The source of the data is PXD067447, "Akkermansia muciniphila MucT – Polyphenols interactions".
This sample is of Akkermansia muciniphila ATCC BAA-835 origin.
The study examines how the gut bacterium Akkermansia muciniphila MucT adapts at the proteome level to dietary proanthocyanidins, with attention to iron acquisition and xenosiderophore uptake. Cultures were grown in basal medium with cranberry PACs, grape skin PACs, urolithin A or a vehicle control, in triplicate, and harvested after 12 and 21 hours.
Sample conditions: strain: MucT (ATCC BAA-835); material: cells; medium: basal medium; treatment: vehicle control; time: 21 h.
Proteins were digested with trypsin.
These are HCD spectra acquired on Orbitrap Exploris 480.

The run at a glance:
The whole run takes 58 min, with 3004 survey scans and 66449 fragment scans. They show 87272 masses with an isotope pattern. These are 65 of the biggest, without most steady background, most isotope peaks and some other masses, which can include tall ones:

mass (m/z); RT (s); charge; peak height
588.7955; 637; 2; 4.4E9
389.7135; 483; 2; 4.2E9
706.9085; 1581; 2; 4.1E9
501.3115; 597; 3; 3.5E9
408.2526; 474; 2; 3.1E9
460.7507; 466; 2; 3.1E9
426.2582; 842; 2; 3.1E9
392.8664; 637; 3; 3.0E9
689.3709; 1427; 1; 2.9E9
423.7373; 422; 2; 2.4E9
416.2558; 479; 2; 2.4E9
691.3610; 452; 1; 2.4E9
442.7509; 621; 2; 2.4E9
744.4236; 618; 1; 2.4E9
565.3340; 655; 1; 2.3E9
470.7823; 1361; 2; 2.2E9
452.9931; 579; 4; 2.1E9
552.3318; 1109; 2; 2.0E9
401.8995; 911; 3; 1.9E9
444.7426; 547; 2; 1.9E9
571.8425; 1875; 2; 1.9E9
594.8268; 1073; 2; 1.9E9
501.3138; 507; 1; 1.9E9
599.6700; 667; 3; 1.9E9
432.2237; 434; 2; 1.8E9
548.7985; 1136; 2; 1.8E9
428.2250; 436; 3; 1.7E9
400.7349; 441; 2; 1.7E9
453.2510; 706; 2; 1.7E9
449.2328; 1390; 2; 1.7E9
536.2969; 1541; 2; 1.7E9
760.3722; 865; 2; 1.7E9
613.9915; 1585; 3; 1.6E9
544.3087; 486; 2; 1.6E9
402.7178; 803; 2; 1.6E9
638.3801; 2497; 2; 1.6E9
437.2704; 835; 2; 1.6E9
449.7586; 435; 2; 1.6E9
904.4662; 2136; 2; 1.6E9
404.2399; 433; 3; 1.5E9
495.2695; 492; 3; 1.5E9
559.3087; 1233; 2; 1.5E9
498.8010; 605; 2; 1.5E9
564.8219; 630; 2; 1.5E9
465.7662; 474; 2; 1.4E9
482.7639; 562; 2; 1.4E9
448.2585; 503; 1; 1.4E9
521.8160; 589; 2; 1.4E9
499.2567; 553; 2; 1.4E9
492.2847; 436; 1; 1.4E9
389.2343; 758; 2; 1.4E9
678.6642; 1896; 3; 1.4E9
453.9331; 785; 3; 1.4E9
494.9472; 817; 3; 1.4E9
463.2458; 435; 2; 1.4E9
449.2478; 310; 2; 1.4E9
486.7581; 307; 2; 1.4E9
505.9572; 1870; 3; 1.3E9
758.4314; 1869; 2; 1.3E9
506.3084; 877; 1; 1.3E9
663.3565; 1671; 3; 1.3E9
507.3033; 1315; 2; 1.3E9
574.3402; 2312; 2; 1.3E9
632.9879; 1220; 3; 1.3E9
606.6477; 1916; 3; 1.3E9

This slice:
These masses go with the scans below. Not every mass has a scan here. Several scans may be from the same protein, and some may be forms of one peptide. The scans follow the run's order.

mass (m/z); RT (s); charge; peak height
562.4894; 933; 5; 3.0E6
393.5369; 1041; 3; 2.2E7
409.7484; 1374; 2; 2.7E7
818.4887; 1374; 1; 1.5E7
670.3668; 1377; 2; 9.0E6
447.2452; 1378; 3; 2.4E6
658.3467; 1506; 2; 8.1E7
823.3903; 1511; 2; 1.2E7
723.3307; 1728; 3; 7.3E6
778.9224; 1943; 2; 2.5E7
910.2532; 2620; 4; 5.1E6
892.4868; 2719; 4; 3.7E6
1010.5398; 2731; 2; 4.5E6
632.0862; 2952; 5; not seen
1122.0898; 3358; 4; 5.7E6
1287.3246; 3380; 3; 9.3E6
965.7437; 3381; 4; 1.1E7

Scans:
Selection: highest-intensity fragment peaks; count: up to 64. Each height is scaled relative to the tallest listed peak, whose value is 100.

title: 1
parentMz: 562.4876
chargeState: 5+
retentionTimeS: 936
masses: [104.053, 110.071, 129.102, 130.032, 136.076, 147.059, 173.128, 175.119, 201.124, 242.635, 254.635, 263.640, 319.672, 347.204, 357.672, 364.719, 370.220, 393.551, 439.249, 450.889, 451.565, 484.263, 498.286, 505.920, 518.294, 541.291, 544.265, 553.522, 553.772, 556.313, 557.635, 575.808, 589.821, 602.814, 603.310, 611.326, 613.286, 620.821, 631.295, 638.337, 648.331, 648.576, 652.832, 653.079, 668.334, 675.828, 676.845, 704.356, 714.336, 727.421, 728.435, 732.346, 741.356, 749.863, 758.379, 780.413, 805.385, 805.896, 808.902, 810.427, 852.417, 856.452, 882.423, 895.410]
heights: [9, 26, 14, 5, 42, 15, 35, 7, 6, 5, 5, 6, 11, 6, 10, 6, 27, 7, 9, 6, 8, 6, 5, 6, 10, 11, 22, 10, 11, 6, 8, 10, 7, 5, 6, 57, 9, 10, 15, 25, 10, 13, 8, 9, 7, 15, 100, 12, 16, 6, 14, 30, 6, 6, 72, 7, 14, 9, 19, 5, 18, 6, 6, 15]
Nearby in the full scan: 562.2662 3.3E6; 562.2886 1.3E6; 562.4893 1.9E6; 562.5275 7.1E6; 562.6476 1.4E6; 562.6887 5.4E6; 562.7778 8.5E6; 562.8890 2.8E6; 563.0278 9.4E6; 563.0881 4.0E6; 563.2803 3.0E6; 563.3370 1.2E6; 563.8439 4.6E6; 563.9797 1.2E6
Assignments: 175.119: y(1) +R; 704.356: y(6); 675.828: y(12)^2; 450.889: y(12)^3; 201.124: b(2) +SI; 668.334: b(6)-H2O; 173.128: a(2); 110.071: H immonium
Proposed peptides:
1. SIELENGHLLSKHPGNCKFPHGHTR	0.60

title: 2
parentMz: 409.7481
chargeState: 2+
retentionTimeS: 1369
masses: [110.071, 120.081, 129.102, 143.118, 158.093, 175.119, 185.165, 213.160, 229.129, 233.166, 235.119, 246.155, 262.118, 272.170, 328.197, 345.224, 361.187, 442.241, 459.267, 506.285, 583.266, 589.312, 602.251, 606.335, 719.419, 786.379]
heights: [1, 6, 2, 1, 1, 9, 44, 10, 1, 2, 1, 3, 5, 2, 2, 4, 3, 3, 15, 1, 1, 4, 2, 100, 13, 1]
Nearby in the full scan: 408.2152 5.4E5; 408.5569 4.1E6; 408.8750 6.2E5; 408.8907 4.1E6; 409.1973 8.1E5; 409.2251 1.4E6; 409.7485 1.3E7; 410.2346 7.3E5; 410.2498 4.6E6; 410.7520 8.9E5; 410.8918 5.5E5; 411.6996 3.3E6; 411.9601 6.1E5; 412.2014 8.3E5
Assignments: 175.119: y(1) +R; 246.155: y(2) +A; 345.224: y(3) +V; 459.267: y(4) +N; 606.335: y(5) +F; 719.419: y(6) +I; 213.160: b(2) +VI; 158.093: y(1)-NH3; 229.129: y(2)-NH3; 328.197: y(3)-NH3; 442.241: y(4)-NH3; 589.312: y(5)-NH3; 185.165: a(2); 262.118: FN internal; 361.187: FNV internal; 120.081: F immonium
Proposed peptides:
1. VIFNVAR	0.99

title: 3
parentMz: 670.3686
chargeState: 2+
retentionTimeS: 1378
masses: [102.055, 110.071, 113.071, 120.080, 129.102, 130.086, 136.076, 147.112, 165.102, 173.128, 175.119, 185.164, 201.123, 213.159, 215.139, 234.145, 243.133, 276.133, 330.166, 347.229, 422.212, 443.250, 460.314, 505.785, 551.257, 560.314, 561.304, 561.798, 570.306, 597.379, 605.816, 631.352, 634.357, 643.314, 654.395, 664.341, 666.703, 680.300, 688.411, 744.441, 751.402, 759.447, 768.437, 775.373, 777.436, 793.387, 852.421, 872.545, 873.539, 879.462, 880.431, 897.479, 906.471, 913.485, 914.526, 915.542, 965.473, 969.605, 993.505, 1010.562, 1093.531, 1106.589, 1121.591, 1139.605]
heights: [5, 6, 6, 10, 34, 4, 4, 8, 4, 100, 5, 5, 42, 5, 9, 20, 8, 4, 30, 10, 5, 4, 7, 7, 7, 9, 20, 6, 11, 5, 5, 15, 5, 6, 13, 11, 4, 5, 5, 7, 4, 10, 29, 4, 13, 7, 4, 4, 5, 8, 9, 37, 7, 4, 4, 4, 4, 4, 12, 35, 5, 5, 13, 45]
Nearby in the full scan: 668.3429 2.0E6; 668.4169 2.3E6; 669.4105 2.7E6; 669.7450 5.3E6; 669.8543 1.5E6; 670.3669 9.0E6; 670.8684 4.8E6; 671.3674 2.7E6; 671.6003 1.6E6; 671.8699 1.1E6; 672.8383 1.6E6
Assignments: 147.112: y(1) +K; 234.145: y(2) +S; 347.229: y(3) +L; 460.314: y(4) +L; 654.395: y(6) +GH; 768.437: y(7) +N; 897.479: y(8) +E; 1010.562: y(9) +L; 505.785: y(9)^2; 1139.605: y(10) +E; 570.306: y(10)^2; 201.123: b(2) +SI; 330.166: b(3) +E; 443.250: b(4) +L; 993.505: b(9); 1106.589: b(10) +L; 129.102: y(1)-H2O; 130.086: y(1)-NH3; 751.402: y(7)-NH3; 879.462: y(8)-H2O; 1121.591: y(10)-H2O; 561.304: y(10)-H2O^2; 561.798: y(10)-NH3^2; 173.128: a(2); 215.139: IE-CO internal; 243.133: IE internal; 422.212: NGHL internal; 102.055: E immonium; 110.071: H immonium
Proposed peptides:
1. SIELENGHLLSK	0.99

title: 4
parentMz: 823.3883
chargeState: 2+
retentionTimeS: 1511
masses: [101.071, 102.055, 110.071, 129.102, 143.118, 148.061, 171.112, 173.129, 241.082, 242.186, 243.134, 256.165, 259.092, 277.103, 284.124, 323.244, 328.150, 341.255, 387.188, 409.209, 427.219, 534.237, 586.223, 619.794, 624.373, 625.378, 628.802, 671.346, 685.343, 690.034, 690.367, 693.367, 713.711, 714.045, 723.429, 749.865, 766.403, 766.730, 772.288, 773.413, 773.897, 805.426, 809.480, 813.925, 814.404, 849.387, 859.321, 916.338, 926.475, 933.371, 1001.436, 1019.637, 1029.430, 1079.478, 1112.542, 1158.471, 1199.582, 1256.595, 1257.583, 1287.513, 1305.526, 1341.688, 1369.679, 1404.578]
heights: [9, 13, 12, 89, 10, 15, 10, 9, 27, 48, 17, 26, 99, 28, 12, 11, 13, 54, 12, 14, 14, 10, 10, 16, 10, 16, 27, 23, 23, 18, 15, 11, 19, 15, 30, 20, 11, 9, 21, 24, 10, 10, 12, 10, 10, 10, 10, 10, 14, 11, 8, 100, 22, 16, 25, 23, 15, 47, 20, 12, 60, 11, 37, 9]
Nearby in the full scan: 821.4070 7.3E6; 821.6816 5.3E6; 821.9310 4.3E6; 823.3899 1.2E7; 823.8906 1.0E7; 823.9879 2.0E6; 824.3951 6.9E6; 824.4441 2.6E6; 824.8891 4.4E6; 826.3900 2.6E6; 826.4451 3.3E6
Assignments: 148.061: y(1) +E; 277.103: y(2) +E; 534.237: y(5) +SGL; 1305.526: y(14); 242.186: b(2) +LK; 341.255: b(3) +V; 624.373: b(6) +PGE; 926.475: b(10); 1112.542: b(12) +GE; 1199.582: b(13) +S; 1256.595: b(14) +G; 628.802: b(14)^2; 1369.679: b(15) +L; 685.343: b(15)^2; 749.865: b(16)^2 +E; 259.092: y(2)-H2O; 1287.513: y(14)-H2O; 323.244: b(3)-H2O; 619.794: b(14)-H2O^2; 1341.688: a(15); 143.118: GL-CO internal; 171.112: GL internal; 243.134: LE internal; 284.124: PGE internal; 387.188: ESGL internal; 102.055: E immonium
Proposed peptides:
1. LKVPGEGGGMGESGLEE	0.99

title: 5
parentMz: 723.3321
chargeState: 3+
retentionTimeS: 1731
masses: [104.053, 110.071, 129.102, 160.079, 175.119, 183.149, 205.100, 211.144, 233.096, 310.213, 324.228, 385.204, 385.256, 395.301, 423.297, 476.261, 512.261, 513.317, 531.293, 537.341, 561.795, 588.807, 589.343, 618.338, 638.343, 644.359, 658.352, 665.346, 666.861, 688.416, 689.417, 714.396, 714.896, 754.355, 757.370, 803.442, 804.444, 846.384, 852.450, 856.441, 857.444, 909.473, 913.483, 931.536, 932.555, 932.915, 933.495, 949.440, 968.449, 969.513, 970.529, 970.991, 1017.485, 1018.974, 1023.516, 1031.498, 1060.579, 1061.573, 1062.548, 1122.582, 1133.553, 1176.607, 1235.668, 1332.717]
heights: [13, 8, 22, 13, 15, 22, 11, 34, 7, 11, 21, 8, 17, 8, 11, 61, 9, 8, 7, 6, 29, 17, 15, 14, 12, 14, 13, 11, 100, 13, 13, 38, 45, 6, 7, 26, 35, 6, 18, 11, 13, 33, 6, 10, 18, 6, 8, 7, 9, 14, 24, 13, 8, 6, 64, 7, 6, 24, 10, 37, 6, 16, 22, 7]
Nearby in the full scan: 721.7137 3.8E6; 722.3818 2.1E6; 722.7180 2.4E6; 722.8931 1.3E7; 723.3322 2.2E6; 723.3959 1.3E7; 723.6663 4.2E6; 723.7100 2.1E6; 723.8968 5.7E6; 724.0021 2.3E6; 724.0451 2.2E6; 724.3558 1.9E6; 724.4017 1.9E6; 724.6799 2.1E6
Assignments: 846.384: y(7); 1031.498: y(9) +GK; 754.355: y(13)^2; 968.449: y(17)^2; 1018.974: y(18)^2 +T; 233.096: b(2) +MT; 129.102: y(1)-H2O; 205.100: a(2); 104.053: M immonium
Proposed peptides:
1. MTADEIQNAYGKYGGQYMK	0.90
Probable co-eluting peptide: LGVDEKDVIPFGR, 2+, precursor 722.89. Ions: 175.119: y(1); 476.261: y(4); 589.343: y(5); 688.416: y(6); 757.370: b(7); 803.442: y(7); 856.441: b(8); 931.536: y(8); 1060.579: y(9)

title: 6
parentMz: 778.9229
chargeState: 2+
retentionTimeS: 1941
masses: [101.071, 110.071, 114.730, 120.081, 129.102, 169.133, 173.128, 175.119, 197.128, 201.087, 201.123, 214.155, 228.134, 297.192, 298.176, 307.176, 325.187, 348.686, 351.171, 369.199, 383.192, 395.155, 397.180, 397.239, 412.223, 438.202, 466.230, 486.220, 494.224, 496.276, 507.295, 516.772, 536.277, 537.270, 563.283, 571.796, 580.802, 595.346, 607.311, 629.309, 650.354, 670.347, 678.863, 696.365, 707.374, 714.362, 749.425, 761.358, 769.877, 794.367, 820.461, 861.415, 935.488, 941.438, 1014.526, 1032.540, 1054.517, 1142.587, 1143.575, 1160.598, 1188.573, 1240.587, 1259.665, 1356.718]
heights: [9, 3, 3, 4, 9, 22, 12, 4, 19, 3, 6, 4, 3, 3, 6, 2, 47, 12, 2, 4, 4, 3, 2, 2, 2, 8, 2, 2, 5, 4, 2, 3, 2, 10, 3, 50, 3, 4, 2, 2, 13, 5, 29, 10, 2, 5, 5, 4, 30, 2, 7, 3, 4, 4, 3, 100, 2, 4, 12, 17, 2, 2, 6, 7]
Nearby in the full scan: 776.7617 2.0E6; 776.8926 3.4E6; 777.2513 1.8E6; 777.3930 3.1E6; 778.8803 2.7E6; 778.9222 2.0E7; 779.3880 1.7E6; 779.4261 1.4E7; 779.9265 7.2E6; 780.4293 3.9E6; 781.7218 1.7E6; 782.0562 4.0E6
Assignments: 351.171: y(3) +CTK; 438.202: y(4) +S; 537.270: y(5) +V; 650.354: y(6) +I; 749.425: y(7) +V; 820.461: y(8) +A; 935.488: y(9) +D; 1032.540: y(10) +P; 516.772: y(10)^2; 1160.598: y(11) +Q; 580.802: y(11)^2; 1259.665: y(12) +V; 1356.718: y(13) +P; 678.863: y(13)^2; 201.123: b(2) +SL; 298.176: b(3) +P; 129.102: y(1)-H2O; 1014.526: y(10)-H2O; 1142.587: y(11)-H2O; 1143.575: y(11)-NH3; 571.796: y(11)-H2O^2; 670.347: y(13)-NH3^2; 507.295: b(5)-H2O; 173.128: a(2); 169.133: PV-CO internal; 197.128: PV internal; 228.134: VQ internal; 325.187: PVQ internal; 383.192: PDAV internal; 496.276: PDAVI internal; 595.346: PDAVIV internal; 101.071: Q immonium
Proposed peptides:
1. SLPVQPDAVIVSCTK	0.99

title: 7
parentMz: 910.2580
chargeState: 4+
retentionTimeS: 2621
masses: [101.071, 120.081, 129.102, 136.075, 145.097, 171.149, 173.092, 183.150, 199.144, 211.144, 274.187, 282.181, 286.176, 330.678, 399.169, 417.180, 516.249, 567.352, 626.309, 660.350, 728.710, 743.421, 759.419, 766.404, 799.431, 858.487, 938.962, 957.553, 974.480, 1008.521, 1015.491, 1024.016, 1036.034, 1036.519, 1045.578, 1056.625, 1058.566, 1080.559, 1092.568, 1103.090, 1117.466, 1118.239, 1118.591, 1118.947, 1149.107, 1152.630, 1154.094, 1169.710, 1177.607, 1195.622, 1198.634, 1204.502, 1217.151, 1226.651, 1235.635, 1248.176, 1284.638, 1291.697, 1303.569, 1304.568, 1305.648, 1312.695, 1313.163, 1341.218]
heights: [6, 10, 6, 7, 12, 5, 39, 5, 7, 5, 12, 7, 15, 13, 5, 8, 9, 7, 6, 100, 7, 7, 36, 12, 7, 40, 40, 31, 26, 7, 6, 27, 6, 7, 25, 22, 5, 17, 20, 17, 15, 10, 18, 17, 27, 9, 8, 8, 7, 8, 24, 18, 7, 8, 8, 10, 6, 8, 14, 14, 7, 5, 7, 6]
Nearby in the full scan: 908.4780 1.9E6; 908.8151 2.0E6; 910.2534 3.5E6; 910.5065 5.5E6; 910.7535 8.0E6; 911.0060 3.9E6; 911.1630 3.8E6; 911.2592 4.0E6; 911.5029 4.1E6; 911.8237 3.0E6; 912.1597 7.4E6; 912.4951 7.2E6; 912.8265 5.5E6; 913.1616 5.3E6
Assignments: 660.350: y(6); 330.678: y(6)^2; 759.419: y(7) +V; 858.487: y(8) +V; 957.553: y(9) +V; 1056.625: y(10) +V; 1169.710: y(11) +I; 173.092: b(2) +TA; 286.176: b(3) +L; 567.352: b(6) +PLA; 1291.697: b(24)^2; 1341.218: b(25)^2 +V; 1248.176: y(23)-H2O^2; 145.097: a(2); 282.181: ALP internal; 101.071: Q immonium
Proposed peptides:
1. TALPLAPNIHPTC[Propionamide]DLGQVKDAELIVVVVPSVAMR	0.30

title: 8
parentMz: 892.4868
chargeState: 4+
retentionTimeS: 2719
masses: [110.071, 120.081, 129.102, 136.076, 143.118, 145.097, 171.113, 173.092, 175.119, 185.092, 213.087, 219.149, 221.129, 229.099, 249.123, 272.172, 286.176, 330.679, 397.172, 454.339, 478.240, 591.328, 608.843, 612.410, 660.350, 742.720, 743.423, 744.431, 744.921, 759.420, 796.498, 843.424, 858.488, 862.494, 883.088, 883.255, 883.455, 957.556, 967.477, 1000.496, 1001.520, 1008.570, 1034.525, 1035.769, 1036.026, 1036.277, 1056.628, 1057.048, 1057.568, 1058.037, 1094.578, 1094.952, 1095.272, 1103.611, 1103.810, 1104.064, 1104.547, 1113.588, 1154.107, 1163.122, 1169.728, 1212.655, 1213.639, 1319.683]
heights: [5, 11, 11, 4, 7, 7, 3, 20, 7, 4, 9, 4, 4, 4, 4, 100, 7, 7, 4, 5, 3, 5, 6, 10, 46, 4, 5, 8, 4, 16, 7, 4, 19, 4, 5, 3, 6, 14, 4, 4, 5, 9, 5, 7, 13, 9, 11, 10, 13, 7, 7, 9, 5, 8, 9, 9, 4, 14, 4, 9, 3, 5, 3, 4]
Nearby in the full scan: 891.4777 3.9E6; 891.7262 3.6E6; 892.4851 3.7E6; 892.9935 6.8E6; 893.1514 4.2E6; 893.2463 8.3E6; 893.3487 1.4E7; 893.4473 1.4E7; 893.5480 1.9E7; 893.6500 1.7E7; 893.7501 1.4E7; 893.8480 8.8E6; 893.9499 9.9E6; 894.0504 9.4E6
Assignments: 175.119: y(1) +R; 660.350: y(6); 330.679: y(6)^2; 759.420: y(7) +V; 858.488: y(8) +V; 957.556: y(9) +V; 1056.628: y(10) +V; 173.092: b(2) +TA; 286.176: b(3) +L; 1212.655: y(23)-H2O^2; 1034.525: b(20)-NH3^2; 145.097: a(2); 110.071: H immonium
Proposed peptides:
1. TALPLAPNIHPTCDLGQVKDAELIVVVVPSVAMR	0.90

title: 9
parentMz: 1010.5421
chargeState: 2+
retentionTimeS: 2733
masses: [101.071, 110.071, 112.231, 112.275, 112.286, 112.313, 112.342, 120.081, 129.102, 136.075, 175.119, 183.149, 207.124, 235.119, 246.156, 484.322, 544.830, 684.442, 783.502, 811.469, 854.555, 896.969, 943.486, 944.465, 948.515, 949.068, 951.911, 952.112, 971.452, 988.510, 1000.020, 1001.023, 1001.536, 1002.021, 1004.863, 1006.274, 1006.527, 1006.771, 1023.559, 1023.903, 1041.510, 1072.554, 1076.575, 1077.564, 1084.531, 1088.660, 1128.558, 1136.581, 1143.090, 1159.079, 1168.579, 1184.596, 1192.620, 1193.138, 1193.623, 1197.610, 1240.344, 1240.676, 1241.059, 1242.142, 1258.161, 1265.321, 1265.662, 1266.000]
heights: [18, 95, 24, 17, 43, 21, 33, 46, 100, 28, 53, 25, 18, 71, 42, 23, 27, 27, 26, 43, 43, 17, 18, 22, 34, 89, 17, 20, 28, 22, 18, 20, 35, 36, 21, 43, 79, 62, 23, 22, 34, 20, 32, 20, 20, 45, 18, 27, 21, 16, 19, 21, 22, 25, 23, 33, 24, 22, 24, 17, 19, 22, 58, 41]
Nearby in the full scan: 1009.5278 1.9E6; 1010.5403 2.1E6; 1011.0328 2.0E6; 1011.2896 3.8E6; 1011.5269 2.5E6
Assignments: none made
Proposed peptides: no confident match

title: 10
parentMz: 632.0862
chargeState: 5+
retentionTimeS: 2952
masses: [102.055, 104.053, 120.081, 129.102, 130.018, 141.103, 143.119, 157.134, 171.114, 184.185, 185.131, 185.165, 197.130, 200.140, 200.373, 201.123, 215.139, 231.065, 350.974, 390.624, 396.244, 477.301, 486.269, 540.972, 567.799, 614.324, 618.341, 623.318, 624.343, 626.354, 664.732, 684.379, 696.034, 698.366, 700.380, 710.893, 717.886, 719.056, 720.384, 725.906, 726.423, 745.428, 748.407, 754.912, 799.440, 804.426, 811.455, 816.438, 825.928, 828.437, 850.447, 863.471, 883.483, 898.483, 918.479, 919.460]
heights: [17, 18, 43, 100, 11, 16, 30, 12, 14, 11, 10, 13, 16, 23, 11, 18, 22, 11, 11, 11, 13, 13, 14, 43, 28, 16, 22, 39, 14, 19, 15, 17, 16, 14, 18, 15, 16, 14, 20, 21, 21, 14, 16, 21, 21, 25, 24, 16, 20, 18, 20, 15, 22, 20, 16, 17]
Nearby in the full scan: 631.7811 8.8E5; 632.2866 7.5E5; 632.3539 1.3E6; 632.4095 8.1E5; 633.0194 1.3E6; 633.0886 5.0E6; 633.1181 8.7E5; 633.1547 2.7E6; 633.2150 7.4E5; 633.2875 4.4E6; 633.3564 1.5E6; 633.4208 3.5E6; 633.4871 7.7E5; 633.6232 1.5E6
Assignments: none made
Proposed peptides: no peptide assigned

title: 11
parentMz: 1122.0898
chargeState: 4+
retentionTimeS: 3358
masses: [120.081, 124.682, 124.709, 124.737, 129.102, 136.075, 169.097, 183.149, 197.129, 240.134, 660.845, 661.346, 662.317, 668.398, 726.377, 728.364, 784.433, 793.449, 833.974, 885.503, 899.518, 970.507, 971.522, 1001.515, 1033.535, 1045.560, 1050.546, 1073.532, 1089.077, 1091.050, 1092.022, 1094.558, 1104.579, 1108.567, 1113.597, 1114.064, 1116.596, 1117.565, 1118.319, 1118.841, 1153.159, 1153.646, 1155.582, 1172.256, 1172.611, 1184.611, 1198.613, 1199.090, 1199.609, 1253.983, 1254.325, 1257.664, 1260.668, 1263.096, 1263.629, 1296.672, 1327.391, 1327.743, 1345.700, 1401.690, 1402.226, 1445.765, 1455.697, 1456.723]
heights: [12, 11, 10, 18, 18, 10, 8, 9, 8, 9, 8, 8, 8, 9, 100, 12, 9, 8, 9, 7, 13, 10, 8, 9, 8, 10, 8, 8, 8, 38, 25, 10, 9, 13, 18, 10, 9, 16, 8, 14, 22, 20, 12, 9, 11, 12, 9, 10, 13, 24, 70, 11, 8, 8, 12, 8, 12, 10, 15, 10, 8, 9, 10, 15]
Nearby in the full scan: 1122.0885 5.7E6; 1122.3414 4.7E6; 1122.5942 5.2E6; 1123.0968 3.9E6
Assignments: 726.377: y(6); 1091.050: y(19)^2; 1198.613: y(21)^2 +SK; 1263.096: y(22)^2 +E; 668.398: b(12)^2; 793.449: b(14)^2 +YS; 899.518: b(16)^2 +VL; 1045.560: b(18)^2 +YE; 1089.077: b(19)^2 +S; 1153.159: b(20)^2 +K; 1253.983: b(33)^3; 784.433: b(14)-H2O^2; 833.974: b(15)-H2O^2; 1117.565: parent-H2O^4; 136.075: Y immonium; 1254.325: b(33)^3 13C
Proposed peptides:
1. KLEVRTPLIDAVYSVLYESKPPMEALAELMTRDPRPELD	0.60

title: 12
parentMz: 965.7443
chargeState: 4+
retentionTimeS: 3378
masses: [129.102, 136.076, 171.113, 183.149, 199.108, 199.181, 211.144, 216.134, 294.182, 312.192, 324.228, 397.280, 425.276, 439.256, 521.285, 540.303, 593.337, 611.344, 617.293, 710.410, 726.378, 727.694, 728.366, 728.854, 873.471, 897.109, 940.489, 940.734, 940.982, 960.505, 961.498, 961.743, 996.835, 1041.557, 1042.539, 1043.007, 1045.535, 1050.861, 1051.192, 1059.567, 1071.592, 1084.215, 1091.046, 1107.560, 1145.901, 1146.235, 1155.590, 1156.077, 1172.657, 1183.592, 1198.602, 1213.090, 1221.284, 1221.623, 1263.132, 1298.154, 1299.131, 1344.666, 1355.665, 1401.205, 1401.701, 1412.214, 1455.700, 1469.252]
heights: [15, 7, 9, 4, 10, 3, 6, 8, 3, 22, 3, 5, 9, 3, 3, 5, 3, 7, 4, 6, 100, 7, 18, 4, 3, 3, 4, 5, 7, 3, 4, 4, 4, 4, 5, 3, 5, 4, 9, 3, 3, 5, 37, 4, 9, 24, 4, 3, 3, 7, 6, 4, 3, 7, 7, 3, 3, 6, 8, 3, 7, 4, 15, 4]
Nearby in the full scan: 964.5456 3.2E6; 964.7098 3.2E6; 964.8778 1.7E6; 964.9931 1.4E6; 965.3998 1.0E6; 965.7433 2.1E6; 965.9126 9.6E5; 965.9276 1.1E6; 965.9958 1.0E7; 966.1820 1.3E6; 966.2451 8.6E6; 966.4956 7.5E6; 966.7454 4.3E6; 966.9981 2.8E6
Assignments: 726.378: y(6); 1091.046: y(19)^2; 727.694: y(19)^3; 1198.602: y(21)^2 +SK; 1263.132: y(22)^2 +E; 1344.666: y(23)^2 +Y; 1401.205: y(24)^2 +L; 1050.861: y(27)^3 +YSV; 1107.560: y(29)^3 +AV; 1145.901: y(30)^3 +D; 1183.592: y(31)^3 +I; 1221.284: y(32)^3 +L; 199.108: b(2) +TP; 312.192: b(3) +L; 425.276: b(4) +I; 540.303: b(5) +D; 611.344: b(6) +A; 710.410: b(7) +V; 873.471: b(8) +Y; 960.505: b(9) +S; 1059.567: b(10) +V; 1172.657: b(11) +L; 1045.535: b(28)^3; 294.182: b(3)-H2O; 593.337: b(6)-H2O; 1041.557: b(10)-H2O; 171.113: a(2); 397.280: a(4); 961.498: parent-NH3^4; 183.149: PL-CO internal; 211.144: PL internal; 216.134: SK internal; 324.228: PLI internal; 439.256: PLID internal; 136.076: Y immonium; 961.743: parent-NH3^4 13C; 1051.192: y(27)^3 13C; 1146.235: y(30)^3 13C; 1221.623: y(32)^3 13C; 1401.701: y(24)^2 13C
Proposed peptides:
1. TPLIDAVYSVLYESKPPMEALAELMTRDPRPELD	0.90

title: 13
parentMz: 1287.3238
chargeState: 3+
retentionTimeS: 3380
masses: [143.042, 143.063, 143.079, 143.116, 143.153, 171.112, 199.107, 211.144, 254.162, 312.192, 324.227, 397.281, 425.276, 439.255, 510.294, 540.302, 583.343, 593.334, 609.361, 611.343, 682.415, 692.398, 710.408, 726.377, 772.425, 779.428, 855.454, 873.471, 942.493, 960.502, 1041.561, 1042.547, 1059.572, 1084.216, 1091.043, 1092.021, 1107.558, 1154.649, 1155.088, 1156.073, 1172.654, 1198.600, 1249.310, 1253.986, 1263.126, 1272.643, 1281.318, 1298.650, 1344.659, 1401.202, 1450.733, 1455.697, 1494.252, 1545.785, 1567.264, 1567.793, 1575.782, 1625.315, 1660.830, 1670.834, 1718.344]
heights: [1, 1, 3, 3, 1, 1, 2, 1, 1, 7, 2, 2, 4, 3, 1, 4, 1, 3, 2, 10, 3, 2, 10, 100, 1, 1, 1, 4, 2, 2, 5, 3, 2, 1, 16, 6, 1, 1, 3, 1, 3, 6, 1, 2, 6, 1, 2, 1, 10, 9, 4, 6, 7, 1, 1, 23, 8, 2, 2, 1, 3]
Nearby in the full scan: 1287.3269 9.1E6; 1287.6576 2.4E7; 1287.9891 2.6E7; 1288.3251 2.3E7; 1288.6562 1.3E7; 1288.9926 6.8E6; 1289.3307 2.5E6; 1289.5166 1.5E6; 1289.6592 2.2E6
The same neutral mass as scan 12, in a different charge state and at about the same time. Shared peaks include scan 12's b(10), b(11), y(6), y(19)^2, y(21)^2, y(22)^2, y(23)^2 and y(24)^2.
Assignments: 726.377: y(6); 1091.043: y(19)^2; 1155.088: y(20)^2 +K; 1198.600: y(21)^2 +S; 1263.126: y(22)^2 +E; 1344.659: y(23)^2 +Y; 1401.202: y(24)^2 +L; 1450.733: y(25)^2 +V; 1494.252: y(26)^2 +S; 1575.782: y(27)^2 +Y; 1625.315: y(28)^2 +V; 1660.830: y(29)^2 +A; 1718.344: y(30)^2 +D; 199.107: b(2) +TP; 312.192: b(3) +L; 425.276: b(4) +I; 540.302: b(5) +D; 611.343: b(6) +A; 710.408: b(7) +V; 873.471: b(8) +Y; 960.502: b(9) +S; 1059.572: b(10) +V; 1172.654: b(11) +L; 1567.793: b(28)^2; 1567.264: y(27)-NH3^2; 593.334: b(6)-H2O; 692.398: b(7)-H2O; 855.454: b(8)-H2O; 942.493: b(9)-H2O; 1041.561: b(10)-H2O; 1154.649: b(11)-H2O; 171.112: a(2); 397.281: a(4); 583.343: a(6); 682.415: a(7); 1281.318: parent-H2O^3; 211.144: PL internal; 254.162: PR internal; 324.227: PLI internal; 439.255: PLID internal; 510.294: PLIDA internal; 609.361: PLIDAV internal
Proposed peptides:
1. TPLIDAVYSVLYESKPPMEALAELMTRDPRPELD	0.90

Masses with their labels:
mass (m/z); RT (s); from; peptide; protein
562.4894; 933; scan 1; SIELENGHLLSKHPGNCKFPHGHTR (uncertain); 6-carboxy-5,6,7,8-tetrahydropterin synthase (B2UPS6), if the peptide is right
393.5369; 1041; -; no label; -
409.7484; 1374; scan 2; VIFNVAR; 6-carboxy-5,6,7,8-tetrahydropterin synthase (B2UPS6)
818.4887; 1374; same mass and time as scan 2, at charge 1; VIFNVAR; 6-carboxy-5,6,7,8-tetrahydropterin synthase (B2UPS6)
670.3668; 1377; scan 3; SIELENGHLLSK; 6-carboxy-5,6,7,8-tetrahydropterin synthase (B2UPS6)
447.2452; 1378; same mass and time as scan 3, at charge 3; SIELENGHLLSK; 6-carboxy-5,6,7,8-tetrahydropterin synthase (B2UPS6)
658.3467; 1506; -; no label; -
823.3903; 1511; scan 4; LKVPGEGGGMGESGLEE; Uncharacterized protein (B2ULR6)
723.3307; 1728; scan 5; MTADEIQNAYGKYGGQYMK; Uncharacterized protein (B2ULR6)
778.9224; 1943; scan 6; SLPVQPDAVIVSCTK; gpsA
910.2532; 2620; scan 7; TALPLAPNIHPTC[Propionamide]DLGQVKDAELIVVVVPSVAMR (only a guess); gpsA, if the peptide is right
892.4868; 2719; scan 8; TALPLAPNIHPTCDLGQVKDAELIVVVVPSVAMR; gpsA
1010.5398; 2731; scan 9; no label; -
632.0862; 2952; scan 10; no label; -
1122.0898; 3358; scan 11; KLEVRTPLIDAVYSVLYESKPPMEALAELMTRDPRPELD (uncertain); gpsA, if the peptide is right
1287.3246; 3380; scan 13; TPLIDAVYSVLYESKPPMEALAELMTRDPRPELD; gpsA
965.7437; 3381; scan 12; TPLIDAVYSVLYESKPPMEALAELMTRDPRPELD; gpsA

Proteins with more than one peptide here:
- Scans 2 and 3: 2 peptides of 6-carboxy-5,6,7,8-tetrahydropterin synthase (Amuc_2146, B2UPS6). These scans cover residues 8-19 and 106-112 of its 150 residues. Scan 1 may belong here too.
- Scans 4 and 5: 2 peptides of Uncharacterized protein (Amuc_0115, B2ULR6). These scans cover residues 106-124 and 174-190 of its 190 residues.
- Scans 6, 8, 12 and 13: 3 peptides of Glycerol-3-phosphate dehydrogenase [NAD(P)+] (gpsA, B2UQ94). These scans cover residues 56-89, 97-111 and 303-336 of its 336 residues. Scans 7 and 11 may belong here too.